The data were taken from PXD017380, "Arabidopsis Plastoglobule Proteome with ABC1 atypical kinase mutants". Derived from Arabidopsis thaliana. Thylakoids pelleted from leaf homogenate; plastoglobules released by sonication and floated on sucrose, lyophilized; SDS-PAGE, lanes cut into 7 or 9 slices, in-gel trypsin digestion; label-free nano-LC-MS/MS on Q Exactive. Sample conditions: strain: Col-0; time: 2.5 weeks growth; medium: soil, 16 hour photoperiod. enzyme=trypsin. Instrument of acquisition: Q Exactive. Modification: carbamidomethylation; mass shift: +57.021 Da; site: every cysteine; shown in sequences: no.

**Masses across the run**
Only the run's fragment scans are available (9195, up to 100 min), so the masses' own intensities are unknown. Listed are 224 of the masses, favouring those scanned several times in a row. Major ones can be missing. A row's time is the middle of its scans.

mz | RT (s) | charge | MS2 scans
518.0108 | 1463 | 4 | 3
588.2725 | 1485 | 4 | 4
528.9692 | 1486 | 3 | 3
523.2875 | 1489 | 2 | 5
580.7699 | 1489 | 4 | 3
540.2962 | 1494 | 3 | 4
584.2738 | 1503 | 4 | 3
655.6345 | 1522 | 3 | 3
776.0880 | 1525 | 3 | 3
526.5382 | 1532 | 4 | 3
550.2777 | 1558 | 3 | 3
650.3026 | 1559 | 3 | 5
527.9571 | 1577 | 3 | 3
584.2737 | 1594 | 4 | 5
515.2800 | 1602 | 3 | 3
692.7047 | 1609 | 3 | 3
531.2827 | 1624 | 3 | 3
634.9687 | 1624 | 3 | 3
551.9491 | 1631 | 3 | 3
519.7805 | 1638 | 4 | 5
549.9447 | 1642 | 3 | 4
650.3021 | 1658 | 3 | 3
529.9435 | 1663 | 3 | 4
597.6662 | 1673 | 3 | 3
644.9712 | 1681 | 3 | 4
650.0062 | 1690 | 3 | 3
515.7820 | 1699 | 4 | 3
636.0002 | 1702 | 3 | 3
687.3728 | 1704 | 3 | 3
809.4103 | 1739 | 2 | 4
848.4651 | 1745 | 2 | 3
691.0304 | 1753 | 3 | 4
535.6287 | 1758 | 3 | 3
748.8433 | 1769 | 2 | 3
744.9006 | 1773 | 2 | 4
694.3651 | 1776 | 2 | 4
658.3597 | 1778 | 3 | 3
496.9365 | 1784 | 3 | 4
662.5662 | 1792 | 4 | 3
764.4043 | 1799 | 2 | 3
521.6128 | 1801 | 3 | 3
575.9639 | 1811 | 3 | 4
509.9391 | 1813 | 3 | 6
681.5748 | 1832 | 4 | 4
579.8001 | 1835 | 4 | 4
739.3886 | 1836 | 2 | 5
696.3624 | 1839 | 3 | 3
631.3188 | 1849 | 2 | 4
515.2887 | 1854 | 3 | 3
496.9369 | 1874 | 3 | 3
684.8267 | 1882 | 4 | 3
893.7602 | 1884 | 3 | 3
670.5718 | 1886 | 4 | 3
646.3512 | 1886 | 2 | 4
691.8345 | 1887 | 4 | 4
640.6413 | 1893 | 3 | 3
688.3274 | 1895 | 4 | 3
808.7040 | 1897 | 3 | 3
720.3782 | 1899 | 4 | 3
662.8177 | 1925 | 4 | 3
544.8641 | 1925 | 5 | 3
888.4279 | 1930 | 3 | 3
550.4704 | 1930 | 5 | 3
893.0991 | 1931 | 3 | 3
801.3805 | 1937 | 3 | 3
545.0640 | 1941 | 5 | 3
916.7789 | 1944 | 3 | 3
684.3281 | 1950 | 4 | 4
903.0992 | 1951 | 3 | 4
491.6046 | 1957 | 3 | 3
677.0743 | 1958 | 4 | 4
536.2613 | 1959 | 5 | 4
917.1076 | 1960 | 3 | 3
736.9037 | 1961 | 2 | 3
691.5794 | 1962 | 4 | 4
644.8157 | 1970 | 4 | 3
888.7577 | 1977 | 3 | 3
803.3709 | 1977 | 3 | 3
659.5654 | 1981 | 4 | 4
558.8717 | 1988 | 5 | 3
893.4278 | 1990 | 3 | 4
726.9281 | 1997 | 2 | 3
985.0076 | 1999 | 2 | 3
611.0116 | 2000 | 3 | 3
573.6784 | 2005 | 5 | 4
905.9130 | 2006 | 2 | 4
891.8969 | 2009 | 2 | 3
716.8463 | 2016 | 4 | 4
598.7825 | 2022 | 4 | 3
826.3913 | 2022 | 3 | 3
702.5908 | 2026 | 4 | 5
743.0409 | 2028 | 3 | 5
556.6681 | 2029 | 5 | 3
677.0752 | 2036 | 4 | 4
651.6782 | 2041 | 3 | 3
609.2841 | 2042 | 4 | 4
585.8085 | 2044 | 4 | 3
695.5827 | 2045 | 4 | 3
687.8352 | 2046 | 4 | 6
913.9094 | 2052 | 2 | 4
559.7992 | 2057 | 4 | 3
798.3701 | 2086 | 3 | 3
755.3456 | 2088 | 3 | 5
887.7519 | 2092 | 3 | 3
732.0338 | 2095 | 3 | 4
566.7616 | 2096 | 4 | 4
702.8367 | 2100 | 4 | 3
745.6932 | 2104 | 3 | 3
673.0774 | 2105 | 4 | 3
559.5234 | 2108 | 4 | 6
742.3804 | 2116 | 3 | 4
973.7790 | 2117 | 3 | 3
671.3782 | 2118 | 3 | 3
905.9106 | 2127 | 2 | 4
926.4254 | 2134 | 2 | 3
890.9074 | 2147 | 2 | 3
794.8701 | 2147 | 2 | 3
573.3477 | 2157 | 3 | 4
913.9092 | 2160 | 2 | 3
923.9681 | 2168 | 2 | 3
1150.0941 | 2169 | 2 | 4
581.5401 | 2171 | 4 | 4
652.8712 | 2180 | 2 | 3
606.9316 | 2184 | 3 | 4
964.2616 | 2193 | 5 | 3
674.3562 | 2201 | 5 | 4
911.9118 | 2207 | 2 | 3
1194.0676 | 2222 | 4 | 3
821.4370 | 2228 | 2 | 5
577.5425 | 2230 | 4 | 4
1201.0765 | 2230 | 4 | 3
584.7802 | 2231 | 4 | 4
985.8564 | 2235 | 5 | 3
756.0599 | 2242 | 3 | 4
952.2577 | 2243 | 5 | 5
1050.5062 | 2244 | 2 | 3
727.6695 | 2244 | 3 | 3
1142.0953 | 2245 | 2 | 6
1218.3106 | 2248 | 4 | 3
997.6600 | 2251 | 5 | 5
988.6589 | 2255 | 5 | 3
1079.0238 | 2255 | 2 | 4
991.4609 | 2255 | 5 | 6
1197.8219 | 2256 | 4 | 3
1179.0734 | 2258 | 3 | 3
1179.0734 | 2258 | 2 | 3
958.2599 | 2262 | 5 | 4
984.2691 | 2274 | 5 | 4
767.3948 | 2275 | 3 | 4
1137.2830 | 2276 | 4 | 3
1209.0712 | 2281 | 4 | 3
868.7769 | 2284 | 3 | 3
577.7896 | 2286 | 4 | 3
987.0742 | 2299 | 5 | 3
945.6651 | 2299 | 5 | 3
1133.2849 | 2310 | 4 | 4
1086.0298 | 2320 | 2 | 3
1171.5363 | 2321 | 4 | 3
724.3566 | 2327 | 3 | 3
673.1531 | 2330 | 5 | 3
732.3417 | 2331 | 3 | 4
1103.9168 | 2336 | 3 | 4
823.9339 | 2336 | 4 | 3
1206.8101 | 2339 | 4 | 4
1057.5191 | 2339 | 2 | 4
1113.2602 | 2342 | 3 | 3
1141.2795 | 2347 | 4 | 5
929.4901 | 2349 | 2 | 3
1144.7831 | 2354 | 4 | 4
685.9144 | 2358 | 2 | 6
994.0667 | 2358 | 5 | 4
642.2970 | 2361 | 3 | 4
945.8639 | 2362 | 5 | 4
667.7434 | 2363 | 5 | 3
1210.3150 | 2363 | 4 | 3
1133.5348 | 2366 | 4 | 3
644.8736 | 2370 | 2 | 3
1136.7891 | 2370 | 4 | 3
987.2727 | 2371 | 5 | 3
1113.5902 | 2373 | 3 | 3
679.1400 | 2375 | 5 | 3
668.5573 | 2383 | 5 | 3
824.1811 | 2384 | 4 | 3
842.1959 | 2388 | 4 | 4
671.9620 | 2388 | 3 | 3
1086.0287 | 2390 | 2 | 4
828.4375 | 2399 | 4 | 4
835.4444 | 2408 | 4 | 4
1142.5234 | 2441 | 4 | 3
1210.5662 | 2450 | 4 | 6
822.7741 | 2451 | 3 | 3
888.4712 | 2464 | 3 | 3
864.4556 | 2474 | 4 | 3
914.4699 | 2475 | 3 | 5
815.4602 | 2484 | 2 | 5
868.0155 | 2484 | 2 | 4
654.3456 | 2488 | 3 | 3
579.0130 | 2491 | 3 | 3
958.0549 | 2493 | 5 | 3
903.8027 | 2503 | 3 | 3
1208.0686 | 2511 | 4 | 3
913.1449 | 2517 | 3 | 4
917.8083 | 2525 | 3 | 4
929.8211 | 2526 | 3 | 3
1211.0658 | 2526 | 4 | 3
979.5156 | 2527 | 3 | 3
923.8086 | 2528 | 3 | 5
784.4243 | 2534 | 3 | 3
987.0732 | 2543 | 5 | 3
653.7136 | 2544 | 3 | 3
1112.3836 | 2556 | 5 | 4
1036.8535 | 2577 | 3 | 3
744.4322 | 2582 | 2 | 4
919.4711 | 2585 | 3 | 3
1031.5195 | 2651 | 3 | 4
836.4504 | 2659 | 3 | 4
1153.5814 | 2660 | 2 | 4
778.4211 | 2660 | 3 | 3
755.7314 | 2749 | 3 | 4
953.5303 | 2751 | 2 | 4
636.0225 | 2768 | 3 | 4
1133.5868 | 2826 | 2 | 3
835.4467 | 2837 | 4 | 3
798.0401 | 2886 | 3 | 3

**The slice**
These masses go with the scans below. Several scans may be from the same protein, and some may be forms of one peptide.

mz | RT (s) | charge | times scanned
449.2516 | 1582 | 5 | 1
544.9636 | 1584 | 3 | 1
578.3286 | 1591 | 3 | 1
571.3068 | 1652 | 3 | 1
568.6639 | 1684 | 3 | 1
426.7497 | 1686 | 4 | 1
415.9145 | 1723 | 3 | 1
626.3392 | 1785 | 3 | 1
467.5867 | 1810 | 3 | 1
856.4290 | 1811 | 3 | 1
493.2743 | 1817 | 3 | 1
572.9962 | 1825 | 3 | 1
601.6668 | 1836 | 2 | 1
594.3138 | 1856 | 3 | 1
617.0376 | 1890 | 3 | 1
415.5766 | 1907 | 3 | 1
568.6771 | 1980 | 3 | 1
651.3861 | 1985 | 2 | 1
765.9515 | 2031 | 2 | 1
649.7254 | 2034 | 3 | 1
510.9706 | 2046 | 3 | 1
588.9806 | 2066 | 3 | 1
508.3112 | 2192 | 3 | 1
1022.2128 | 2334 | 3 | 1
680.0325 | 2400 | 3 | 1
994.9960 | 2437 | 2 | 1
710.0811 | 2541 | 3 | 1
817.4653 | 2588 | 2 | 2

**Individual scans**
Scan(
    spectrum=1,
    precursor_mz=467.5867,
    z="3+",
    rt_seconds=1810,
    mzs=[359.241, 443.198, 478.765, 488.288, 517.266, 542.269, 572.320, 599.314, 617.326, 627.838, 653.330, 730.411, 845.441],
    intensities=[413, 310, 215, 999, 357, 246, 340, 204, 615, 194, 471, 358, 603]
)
Fragment annotation:
mz,ion
359.241,y3
488.288,y4
617.326,y5
730.411,y6
845.441,y7
572.320,y10^2+
599.314,y5-H2O
478.765,y8-NH3^2+
627.838,y11-NH3^2+
653.330,b6-H2O
Candidate peptides:
* EQAVKDLEEIAR (99%)
Protein: At4g33625 (At4g33625, Q8GXK1)

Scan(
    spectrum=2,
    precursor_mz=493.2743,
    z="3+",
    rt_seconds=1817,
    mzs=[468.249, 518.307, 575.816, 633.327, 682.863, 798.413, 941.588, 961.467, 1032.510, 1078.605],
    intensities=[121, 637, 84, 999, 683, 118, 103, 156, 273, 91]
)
Fragment annotation:
mz,ion
468.249,y4
518.307,y9^2+
575.816,y10^2+
633.327,y11^2+
682.863,y12^2+
Candidate peptides:
* LVDDVRQALYASK (90%)
Protein: 6-phosphogluconate dehydrogenase, decarboxylating 1, chloroplastic (PGD1, Q9SH69)

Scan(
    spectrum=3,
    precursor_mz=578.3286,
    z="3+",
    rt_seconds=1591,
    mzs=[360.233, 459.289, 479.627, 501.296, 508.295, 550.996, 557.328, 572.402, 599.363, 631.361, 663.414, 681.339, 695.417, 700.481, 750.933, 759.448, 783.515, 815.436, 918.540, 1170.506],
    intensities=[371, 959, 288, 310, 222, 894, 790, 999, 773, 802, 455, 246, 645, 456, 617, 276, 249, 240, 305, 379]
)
Fragment annotation:
mz,ion
360.233,y4
459.289,y5
700.481,y7
918.540,y9
631.361,y12^2+
695.417,y13^2+
759.448,y14^2+
815.436,b7
783.515,y8-CH4SO
663.414,y13-CH4SO^2+
750.933,y14-NH3^2+
Candidate peptides:
* NTQKITEAM(+15.99)KLVAAAK (90%)
Protein: ATP synthase gamma chain 1, chloroplastic (ATPC1, Q01908)

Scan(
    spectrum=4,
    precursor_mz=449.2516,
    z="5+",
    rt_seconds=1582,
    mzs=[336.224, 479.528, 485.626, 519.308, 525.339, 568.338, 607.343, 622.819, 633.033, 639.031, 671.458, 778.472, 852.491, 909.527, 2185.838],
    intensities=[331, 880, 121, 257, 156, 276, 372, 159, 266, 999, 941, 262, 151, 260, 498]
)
Fragment annotation:
mz,ion
671.458,y6
336.224,y6^2+
607.343,y11^2+
485.626,y13^3+
778.472,y14^2+
519.308,y14^3+
568.338,y15^3+
909.527,y16^2+
639.031,y17^3+
Candidate peptides:
* GQAAPDFTLKDQNGKPVSLKK (90%)
Protein: Peroxiredoxin Q, chloroplastic (PRXQ, Q9LU86)

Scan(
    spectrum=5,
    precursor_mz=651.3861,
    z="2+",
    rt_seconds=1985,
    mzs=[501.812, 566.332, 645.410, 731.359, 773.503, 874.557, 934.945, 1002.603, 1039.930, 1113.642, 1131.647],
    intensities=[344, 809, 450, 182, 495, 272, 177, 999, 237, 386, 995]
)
Fragment annotation:
mz,ion
645.410,y5
773.503,y6
874.557,y7
1002.603,y9
501.812,y9^2+
1131.647,y10
566.332,y10^2+
1113.642,y10-H2O
Candidate peptides:
* GIEGATKFLLPR (90%)
Protein: Translationally-controlled tumor protein 1 (TCTP1, P31265)

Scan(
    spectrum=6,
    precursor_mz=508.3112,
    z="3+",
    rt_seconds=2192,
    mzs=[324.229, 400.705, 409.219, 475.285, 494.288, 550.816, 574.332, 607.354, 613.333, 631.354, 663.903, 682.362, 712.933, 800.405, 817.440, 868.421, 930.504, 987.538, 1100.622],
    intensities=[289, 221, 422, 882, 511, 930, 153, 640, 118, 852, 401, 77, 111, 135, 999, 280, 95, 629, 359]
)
Fragment annotation:
mz,ion
574.332,y6
631.354,y7
817.440,y8
409.219,y8^2+
987.538,y10
1100.622,y11
550.816,y11^2+
607.354,y12^2+
663.903,y13^2+
475.285,y14^3+
800.405,y8-NH3
400.705,y8-NH3^2+
324.229,int PLI
Candidate peptides:
* VPLILGIWGGKGQGK (99%)
Protein: Ribulose bisphosphate carboxylase/oxygenase activase, chloroplastic (RCA, P10896)

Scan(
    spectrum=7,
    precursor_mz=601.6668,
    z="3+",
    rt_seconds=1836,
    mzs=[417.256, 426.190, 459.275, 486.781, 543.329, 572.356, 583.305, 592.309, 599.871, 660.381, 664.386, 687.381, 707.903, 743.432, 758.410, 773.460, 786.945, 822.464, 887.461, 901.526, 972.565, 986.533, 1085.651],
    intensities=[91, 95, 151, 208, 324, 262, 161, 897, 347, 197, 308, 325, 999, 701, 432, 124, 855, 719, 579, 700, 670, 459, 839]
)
Fragment annotation:
mz,ion
417.256,y3
660.381,y5
773.460,y6
901.526,y8
972.565,y9
486.781,y9^2+
1085.651,y10
543.329,y10^2+
599.871,y11^2+
664.386,y12^2+
707.903,y13^2+
743.432,y14^2+
786.945,y15^2+
822.464,y16^2+
Candidate peptides:
* GTASASEILAGALKDNKR via the M+1 peak (99%)
Protein: Carboxyl-terminal-processing peptidase 2, chloroplastic (CTPA2, O23614)

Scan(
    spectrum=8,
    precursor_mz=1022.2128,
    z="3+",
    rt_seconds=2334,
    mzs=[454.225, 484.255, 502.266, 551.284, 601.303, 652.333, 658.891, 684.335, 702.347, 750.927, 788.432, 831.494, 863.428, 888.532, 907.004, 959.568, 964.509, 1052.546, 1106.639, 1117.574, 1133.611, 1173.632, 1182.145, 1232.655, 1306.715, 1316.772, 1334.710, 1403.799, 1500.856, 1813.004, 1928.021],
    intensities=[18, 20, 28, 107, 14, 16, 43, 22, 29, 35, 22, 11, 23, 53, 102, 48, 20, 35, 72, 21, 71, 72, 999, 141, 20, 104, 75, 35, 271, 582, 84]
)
Fragment annotation:
mz,ion
831.494,y8
888.532,y9
959.568,y10
1106.639,y11
1316.772,y13
658.891,y13^2+
1403.799,y14
1500.856,y15
750.927,y15^2+
1813.004,y18
907.004,y18^2+
1928.021,y19
964.509,y19^2+
1133.611,y22^2+
1182.145,y23^2+
1232.655,y24^2+
1334.710,y26^2+
454.225,b5
601.303,b6
702.347,b7
1173.632,y23-NH3^2+
684.335,b7-H2O
502.266,int PVGFT
551.284,int PPQLD
Candidate peptides:
* EAPVGFTPPQLDPNTPSPIFAGSTGGLLRK (90%)
Protein: Photosystem I reaction center subunit II-1, chloroplastic (psaD1, Q9S7H1) (or a close relative)

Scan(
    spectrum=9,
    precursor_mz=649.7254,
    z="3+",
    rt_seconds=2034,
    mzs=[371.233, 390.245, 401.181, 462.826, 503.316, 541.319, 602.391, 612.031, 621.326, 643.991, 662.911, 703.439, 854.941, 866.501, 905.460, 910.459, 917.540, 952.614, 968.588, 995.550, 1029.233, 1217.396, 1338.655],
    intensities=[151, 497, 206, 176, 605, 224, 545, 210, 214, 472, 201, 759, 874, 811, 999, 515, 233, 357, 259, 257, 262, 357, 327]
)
Fragment annotation:
mz,ion
503.316,y5
602.391,y6
703.439,y7
866.501,y8
995.550,y9
917.540,y17^2+
612.031,y17^3+
371.233,b3
952.614,b9
Candidate peptides:
* IKELKGLGLEYTVISVGK (90%)
Protein: ATP synthase gamma chain 1, chloroplastic (ATPC1, Q01908)

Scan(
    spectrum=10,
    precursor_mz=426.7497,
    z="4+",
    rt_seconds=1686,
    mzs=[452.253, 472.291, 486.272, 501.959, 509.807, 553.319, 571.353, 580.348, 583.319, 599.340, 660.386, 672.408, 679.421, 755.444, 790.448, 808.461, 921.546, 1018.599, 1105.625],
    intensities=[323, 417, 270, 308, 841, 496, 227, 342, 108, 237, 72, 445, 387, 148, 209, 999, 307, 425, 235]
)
Fragment annotation:
mz,ion
452.253,y4
580.348,y5
679.421,y6
808.461,y7
921.546,y8
1018.599,y9
509.807,y9^2+
1105.625,y10
553.319,y10^2+
501.959,y14^3+
790.448,y7-H2O
Candidate peptides:
* SIGKNVSPIEVKFTGK (99%)
Protein: Photosystem I reaction center subunit II-1, chloroplastic (psaD1, Q9S7H1) (or a close relative)

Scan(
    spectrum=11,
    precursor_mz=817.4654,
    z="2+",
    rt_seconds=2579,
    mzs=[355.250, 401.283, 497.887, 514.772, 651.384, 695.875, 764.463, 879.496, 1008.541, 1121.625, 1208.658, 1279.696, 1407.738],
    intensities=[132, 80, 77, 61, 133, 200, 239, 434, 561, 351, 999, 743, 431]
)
Fragment annotation:
mz,ion
401.283,y3
651.384,y5
764.463,y6
879.496,y7
1008.541,y8
1121.625,y9
1208.658,y10
1279.696,y11
1407.738,y12
Candidate peptides:
* IIQASLEDISYLLR (99%)
Protein: Peptidyl-prolyl cis-trans isomerase CYP37, chloroplastic (CYP37, P82869)

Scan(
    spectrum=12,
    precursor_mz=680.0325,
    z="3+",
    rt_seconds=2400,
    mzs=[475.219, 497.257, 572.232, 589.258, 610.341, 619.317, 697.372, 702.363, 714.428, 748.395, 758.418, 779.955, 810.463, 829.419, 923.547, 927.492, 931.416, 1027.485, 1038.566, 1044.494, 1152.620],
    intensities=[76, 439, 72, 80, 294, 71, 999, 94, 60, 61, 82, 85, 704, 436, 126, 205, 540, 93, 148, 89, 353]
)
Fragment annotation:
mz,ion
497.257,y4
610.341,y5
697.372,y6
810.463,y7
923.547,y8
1038.566,y9
1152.620,y10
829.419,y14^2+
927.492,y16^2+
475.219,int PVYD
Candidate peptides:
* IAPVYDNLNDLLSLGQHR (99%)
Protein: 2-phytyl-1,4-beta-naphthoquinone methyltransferase, chloroplastic (MENG, Q3ED65)

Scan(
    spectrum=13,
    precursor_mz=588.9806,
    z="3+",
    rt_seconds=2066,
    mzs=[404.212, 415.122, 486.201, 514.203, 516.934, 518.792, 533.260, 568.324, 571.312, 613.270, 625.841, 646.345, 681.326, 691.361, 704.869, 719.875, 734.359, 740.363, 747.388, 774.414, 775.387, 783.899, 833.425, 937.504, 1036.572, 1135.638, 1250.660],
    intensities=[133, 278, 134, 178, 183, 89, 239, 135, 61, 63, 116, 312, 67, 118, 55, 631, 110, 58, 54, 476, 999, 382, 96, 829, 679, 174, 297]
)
Fragment annotation:
mz,ion
404.212,y4
533.260,y5
646.345,y6
937.504,y8
1036.572,y9
518.792,y9^2+
1135.638,y10
568.324,y10^2+
1250.660,y11
625.841,y11^2+
691.361,y12^2+
719.875,y13^2+
783.899,y14^2+
833.425,y15^2+
775.387,y14-NH3^2+
613.270,b6-NH3
Candidate peptides:
* VVQGMDVVYKIEAEGK (99%)
Protein: Peptidyl-prolyl cis-trans isomerase CYP19-4 (CYP19-4, Q8LDP4)

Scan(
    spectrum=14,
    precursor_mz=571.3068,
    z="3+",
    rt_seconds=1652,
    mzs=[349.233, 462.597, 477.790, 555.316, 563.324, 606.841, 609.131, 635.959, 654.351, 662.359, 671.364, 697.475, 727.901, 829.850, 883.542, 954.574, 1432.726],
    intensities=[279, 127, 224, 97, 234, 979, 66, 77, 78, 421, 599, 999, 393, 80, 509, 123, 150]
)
Fragment annotation:
mz,ion
697.475,y6
883.542,y8
954.574,y9
477.790,y9^2+
563.324,y11^2+
606.841,y12^2+
671.364,y13^2+
727.901,y14^2+
662.359,y13-H2O^2+
Candidate peptides:
* AGELESGNAGEPAKLIR (90%)
Protein: Ribulose bisphosphate carboxylase/oxygenase activase, chloroplastic (RCA, P10896)

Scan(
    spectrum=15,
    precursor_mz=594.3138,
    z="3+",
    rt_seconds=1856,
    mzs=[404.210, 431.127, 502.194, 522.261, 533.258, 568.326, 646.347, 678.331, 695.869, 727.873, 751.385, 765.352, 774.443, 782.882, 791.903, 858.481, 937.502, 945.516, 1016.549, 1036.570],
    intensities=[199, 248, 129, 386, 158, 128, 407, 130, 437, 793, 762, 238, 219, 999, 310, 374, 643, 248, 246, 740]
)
Relative to scan 13, this peptide measures about 16.00 Da heavier. Shared peaks include scan 13's y4, y5, y6, y8, y9 and y10^2+. Moved by the same mass, divided by the ion's charge: that scan's y13^2+ to 727.873, y14^2+ to 791.903.
Fragment annotation:
mz,ion
404.210,y4
533.258,y5
646.347,y6
774.443,y7
937.502,y8
1036.570,y9
568.326,y10^2+
727.873,y13^2+
791.903,y14^2+
695.869,y13-CH4SO^2+
782.882,y14-H2O^2+
Candidate peptides:
* VVQGM(+15.99)DVVYKIEAEGK (99%)
Protein: Peptidyl-prolyl cis-trans isomerase CYP19-4 (CYP19-4, Q8LDP4)

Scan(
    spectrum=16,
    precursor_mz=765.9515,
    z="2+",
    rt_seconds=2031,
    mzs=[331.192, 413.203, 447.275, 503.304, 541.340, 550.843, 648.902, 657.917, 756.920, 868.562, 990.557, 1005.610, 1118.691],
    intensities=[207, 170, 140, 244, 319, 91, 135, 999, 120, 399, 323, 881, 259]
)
Fragment annotation:
mz,ion
331.192,y3
541.340,y5
868.562,y8
1005.610,y9
503.304,y9^2+
1118.691,y10
657.917,y12^2+
413.203,b4
990.557,b9
550.843,y10-H2O^2+
648.902,y12-H2O^2+
Candidate peptides:
* SEPVIHTLLPLSPK (90%)
Protein: ATP synthase gamma chain 1, chloroplastic (ATPC1, Q01908)

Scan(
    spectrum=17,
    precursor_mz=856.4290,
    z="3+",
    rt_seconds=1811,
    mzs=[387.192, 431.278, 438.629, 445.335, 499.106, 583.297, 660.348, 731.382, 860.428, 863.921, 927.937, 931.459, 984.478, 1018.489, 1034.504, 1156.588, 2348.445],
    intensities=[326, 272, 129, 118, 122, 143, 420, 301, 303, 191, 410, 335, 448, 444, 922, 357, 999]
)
Fragment annotation:
mz,ion
431.278,y3
660.348,y6
731.382,y7
860.428,y8
931.459,y9
1018.489,y10
1034.504,y20^2+
387.192,b4
583.297,b6-H2O
Candidate peptides:
* GTVEITIEKADGSTFSAEAGGDQRK (90%)
Protein: Peptidyl-prolyl cis-trans isomerase CYP37, chloroplastic (CYP37, P82869)

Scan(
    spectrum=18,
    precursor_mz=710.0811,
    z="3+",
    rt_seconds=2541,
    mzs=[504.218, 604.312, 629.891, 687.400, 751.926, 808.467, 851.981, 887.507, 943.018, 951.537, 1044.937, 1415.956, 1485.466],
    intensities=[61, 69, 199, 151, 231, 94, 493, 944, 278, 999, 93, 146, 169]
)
Fragment annotation:
mz,ion
629.891,y10^2+
687.400,y11^2+
751.926,y12^2+
851.981,y14^2+
887.507,y15^2+
951.537,y16^2+
808.467,b14^2+
943.018,y16-NH3^2+
Candidate peptides:
* IIQASLEDISYLLRIPQR (90%)
Protein: Peptidyl-prolyl cis-trans isomerase CYP37, chloroplastic (CYP37, P82869)

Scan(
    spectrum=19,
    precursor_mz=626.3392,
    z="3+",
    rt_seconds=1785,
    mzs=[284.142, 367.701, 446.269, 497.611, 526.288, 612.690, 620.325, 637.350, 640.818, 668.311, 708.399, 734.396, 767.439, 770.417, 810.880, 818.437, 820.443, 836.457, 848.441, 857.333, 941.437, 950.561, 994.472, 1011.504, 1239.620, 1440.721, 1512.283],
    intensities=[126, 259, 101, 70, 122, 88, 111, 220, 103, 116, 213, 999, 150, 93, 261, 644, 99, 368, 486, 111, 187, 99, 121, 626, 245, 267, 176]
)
Fragment annotation:
mz,ion
637.350,y5
734.396,y6
367.701,y6^2+
848.441,y7
1011.504,y8
1239.620,y10
818.437,y14^2+
767.439,b7
770.417,b14^2+
994.472,y8-NH3
620.325,prec-H2O^3+
526.288,int PVSIE
Candidate peptides:
* (+42.01)-AKPVSIEVYNPNGKYR (99%)
Protein: Glycerate dehydrogenase HPR, peroxisomal (HPR, Q9C9W5)

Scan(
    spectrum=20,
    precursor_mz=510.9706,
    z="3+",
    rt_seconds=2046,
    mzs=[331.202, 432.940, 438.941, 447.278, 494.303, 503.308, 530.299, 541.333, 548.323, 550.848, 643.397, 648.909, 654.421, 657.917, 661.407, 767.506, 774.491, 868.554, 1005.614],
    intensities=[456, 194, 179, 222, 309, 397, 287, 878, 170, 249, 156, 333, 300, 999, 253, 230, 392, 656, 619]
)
The same neutral mass as scan 16, in a different charge state and at about the same time. The peaks in common include scan 16's y5, y8, y9, y9^2+ and y12^2+.
Fragment annotation:
mz,ion
331.202,y3
541.333,y5
654.421,y6
767.506,y7
868.554,y8
1005.614,y9
503.308,y9^2+
657.917,y12^2+
438.941,y12^3+
494.303,y9-H2O^2+
550.848,y10-H2O^2+
648.909,y12-H2O^2+
548.323,int PVIHT
661.407,int PVIHTL
Candidate peptides:
* SEPVIHTLLPLSPK (99%)
Protein: ATP synthase gamma chain 1, chloroplastic (ATPC1, Q01908)

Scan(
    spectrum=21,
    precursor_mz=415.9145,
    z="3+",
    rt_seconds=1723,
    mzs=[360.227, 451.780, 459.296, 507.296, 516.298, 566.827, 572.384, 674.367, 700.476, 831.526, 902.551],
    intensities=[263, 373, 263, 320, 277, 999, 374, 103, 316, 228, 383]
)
Compared with scan 3, the neutral mass is about 487.24 Da lighter. Recurring here: that scan's y4, y5 and y7.
Fragment annotation:
mz,ion
360.227,y4
459.296,y5
572.384,y6
700.476,y7
831.526,y8
902.551,y9
451.780,y9^2+
516.298,y10^2+
566.827,y11^2+
674.367,b6
507.296,y10-H2O^2+
Candidate peptides:
* ITEAMKLVAAAK (99%)
Protein: ATP synthase gamma chain 1, chloroplastic (ATPC1, Q01908)

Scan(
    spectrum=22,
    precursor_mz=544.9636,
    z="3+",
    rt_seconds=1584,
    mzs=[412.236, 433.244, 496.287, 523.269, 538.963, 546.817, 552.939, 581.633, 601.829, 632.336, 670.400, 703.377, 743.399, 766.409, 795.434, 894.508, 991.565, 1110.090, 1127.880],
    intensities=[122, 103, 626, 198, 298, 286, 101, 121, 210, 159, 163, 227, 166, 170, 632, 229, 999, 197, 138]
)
Fragment annotation:
mz,ion
795.434,y6
894.508,y7
991.565,y8
496.287,y8^2+
703.377,y12^2+
601.829,y10-H2O^2+
523.269,b5-H2O
538.963,prec-H2O^3+
Candidate peptides:
* QVNAQTPVSYRLEK (90%)
Protein: Carboxyl-terminal-processing peptidase 1, chloroplastic (CTPA1, F4KHG6)

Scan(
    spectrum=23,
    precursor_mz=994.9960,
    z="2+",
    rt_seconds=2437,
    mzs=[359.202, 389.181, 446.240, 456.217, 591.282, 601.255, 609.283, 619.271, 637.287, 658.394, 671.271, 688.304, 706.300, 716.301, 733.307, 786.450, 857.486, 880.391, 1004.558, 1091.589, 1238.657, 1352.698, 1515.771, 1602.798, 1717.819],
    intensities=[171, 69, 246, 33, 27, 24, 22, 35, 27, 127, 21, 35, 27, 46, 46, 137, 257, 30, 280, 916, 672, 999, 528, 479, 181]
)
Fragment annotation:
mz,ion
359.202,y3
446.240,y4
658.394,y6
786.450,y7
857.486,y8
1004.558,y9
1091.589,y10
1238.657,y11
1352.698,y12
1515.771,y13
1602.798,y14
1717.819,y15
637.287,b6
456.217,b5-H2O
619.271,b6-H2O
880.391,b8-H2O
Candidate peptides:
* LGTDSYNFSFAQVLSPSR (99%)
Protein: Calcium sensing receptor, chloroplastic (CAS, Q9FN48)

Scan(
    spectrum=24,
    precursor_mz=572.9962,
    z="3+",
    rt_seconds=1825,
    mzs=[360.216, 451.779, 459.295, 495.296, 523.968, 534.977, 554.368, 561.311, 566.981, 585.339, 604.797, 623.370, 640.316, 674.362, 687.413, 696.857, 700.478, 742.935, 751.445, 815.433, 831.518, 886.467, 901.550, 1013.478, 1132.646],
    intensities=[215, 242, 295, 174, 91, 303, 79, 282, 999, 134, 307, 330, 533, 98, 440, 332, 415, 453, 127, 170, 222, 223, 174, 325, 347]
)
Compared with scan 3, the neutral mass is about 16.00 Da lighter. Shared peaks include that scan's b7, y5 and y7. Moved by the same mass, divided by the ion's charge: that scan's y12^2+ to 623.370, y13^2+ to 687.413, y14^2+ to 751.445.
Fragment annotation:
mz,ion
459.295,y5
700.478,y7
831.518,y8
451.779,y9^2+
1132.646,y11
623.370,y12^2+
687.413,y13^2+
751.445,y14^2+
585.339,b5
815.433,b7
886.467,b8
742.935,y14-NH3^2+
Candidate peptides:
* NTQKITEAMKLVAAAK (99%)
Protein: ATP synthase gamma chain 1, chloroplastic (ATPC1, Q01908)

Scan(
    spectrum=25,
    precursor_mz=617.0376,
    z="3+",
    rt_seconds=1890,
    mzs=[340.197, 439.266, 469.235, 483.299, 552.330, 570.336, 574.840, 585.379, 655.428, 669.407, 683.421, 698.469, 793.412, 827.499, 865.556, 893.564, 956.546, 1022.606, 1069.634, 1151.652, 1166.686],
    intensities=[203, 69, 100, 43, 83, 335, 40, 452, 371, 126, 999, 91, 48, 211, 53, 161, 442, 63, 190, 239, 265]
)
Fragment annotation:
mz,ion
585.379,y5
698.469,y6
827.499,y7
956.546,y8
1069.634,y9
1166.686,y10
483.299,b4
570.336,b5
683.421,b6
893.564,b8
1022.606,b9
1151.652,b10
574.840,y10-H2O^2+
552.330,b5-H2O
655.428,a6
439.266,int PNKV
469.235,int PLEE
Candidate peptides:
* NRVISIPLEELPNKVK (99%)
Protein: Calcium sensing receptor, chloroplastic (CAS, Q9FN48)

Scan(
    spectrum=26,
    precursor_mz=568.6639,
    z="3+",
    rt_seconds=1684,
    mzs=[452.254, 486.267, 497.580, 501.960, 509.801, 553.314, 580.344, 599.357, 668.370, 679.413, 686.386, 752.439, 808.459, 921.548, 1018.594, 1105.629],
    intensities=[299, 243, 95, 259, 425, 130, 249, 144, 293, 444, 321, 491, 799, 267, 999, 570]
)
The same neutral mass as scan 10, at another charge and at about the same time. Shared peaks include that scan's y6, y7, y8, y9, y9^2+, y10, y10^2+ and y14^3+.
Fragment annotation:
mz,ion
452.254,y4
580.344,y5
679.413,y6
808.459,y7
921.548,y8
1018.594,y9
509.801,y9^2+
1105.629,y10
553.314,y10^2+
752.439,y14^2+
501.960,y14^3+
599.357,b6
686.386,b7
668.370,b7-H2O
Candidate peptides:
* SIGKNVSPIEVKFTGK (99%)
Protein: Photosystem I reaction center subunit II-1, chloroplastic (psaD1, Q9S7H1) (or a close relative)

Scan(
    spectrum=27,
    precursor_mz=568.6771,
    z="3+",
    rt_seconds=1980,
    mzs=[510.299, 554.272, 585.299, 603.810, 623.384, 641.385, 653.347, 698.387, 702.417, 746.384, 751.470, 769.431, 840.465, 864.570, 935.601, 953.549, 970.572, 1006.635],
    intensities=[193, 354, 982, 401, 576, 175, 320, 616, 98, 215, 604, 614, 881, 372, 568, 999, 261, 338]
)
Fragment annotation:
mz,ion
510.299,y4
623.384,y5
751.470,y6
864.570,y7
935.601,y8
1006.635,y9
585.299,b5
698.387,b6
769.431,b7
840.465,b8
953.549,b9
641.385,b12^2+
Candidate peptides:
* RVEAEIAALKISYLK (99%)
Protein: Calcium sensing receptor, chloroplastic (CAS, Q9FN48)

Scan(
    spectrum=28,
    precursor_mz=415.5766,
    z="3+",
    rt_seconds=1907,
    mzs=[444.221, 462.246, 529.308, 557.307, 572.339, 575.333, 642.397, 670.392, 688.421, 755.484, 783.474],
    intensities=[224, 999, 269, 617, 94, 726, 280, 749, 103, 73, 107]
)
Fragment annotation:
mz,ion
462.246,y3
575.333,y4
688.421,y5
572.339,y9^2+
444.221,b4
557.307,b5
670.392,b6
783.474,b7
529.308,a5
642.397,a6
755.484,a7
Candidate peptides:
* TGREILLWTR (99%)
Protein: Uncharacterized protein At5g16550 (MQK4.29, Q94EY7)

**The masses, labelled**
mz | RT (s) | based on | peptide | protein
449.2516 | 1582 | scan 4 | GQAAPDFTLKDQNGKPVSLKK | PRXQ
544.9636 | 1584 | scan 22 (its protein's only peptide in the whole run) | QVNAQTPVSYRLEK | CTPA1 (rests on one peptide)
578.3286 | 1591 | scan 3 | NTQKITEAM(+15.99)KLVAAAK | ATPC1
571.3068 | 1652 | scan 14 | AGELESGNAGEPAKLIR | RCA
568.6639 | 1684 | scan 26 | SIGKNVSPIEVKFTGK | psaD1 (or a close relative)
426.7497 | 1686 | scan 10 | SIGKNVSPIEVKFTGK | psaD1 (or a close relative)
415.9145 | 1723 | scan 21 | ITEAMKLVAAAK | ATPC1
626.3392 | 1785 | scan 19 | (+42.01)-AKPVSIEVYNPNGKYR | HPR
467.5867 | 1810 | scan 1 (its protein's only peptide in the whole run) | EQAVKDLEEIAR | At4g33625 (Q8GXK1) (rests on one peptide)
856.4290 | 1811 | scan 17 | GTVEITIEKADGSTFSAEAGGDQRK | CYP37
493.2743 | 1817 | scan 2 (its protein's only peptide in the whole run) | LVDDVRQALYASK | PGD1 (rests on one peptide)
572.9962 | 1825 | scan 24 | NTQKITEAMKLVAAAK | ATPC1
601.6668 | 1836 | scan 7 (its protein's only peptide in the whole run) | GTASASEILAGALKDNKR via the M+1 peak | CTPA2 (rests on one peptide)
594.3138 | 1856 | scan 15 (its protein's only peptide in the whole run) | VVQGM(+15.99)DVVYKIEAEGK | CYP19-4 (rests on one peptide)
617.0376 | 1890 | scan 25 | NRVISIPLEELPNKVK | CAS
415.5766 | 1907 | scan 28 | TGREILLWTR | MQK4.29
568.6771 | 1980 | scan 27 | RVEAEIAALKISYLK | CAS
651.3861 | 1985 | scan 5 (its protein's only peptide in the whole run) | GIEGATKFLLPR | TCTP1 (rests on one peptide)
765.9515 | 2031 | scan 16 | SEPVIHTLLPLSPK | ATPC1
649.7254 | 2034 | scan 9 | IKELKGLGLEYTVISVGK | ATPC1
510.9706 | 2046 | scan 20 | SEPVIHTLLPLSPK | ATPC1
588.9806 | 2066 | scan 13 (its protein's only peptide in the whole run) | VVQGMDVVYKIEAEGK | CYP19-4 (rests on one peptide)
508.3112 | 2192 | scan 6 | VPLILGIWGGKGQGK | RCA
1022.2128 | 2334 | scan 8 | EAPVGFTPPQLDPNTPSPIFAGSTGGLLRK | psaD1 (or a close relative)
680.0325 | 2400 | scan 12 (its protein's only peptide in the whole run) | IAPVYDNLNDLLSLGQHR | MENG (rests on one peptide)
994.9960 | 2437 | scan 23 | LGTDSYNFSFAQVLSPSR | CAS
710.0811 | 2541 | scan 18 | IIQASLEDISYLLRIPQR | CYP37
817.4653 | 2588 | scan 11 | IIQASLEDISYLLR | CYP37

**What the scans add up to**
- Scans 3, 9, 16, 20, 21 and 24: 4 peptides of ATP synthase gamma chain 1, chloroplastic (ATPC1, Q01908). These scans cover residues 65-80, 154-171 and 232-245 of its 373 residues.
- Scans 6 and 14: 2 peptides of Ribulose bisphosphate carboxylase/oxygenase activase, chloroplastic (RCA, P10896). These scans cover residues 157-171 and 191-207 of its 474 residues.
- Scans 8, 10 and 26: 2 peptides of Photosystem I reaction center subunit II-1, chloroplastic (psaD1, Q9S7H1). These scans cover residues 62-91 and 188-203 of its 208 residues. Each could also come from a close relative.
- Scans 11, 17 and 18: 3 peptides of Peptidyl-prolyl cis-trans isomerase CYP37, chloroplastic (CYP37, P82869). These scans cover residues 143-160 and 265-289 of its 466 residues.
- Scans 23, 25 and 27: 3 peptides of Calcium sensing receptor, chloroplastic (CAS, Q9FN48). These scans cover residues 260-275, 283-297 and 348-365 of its 387 residues.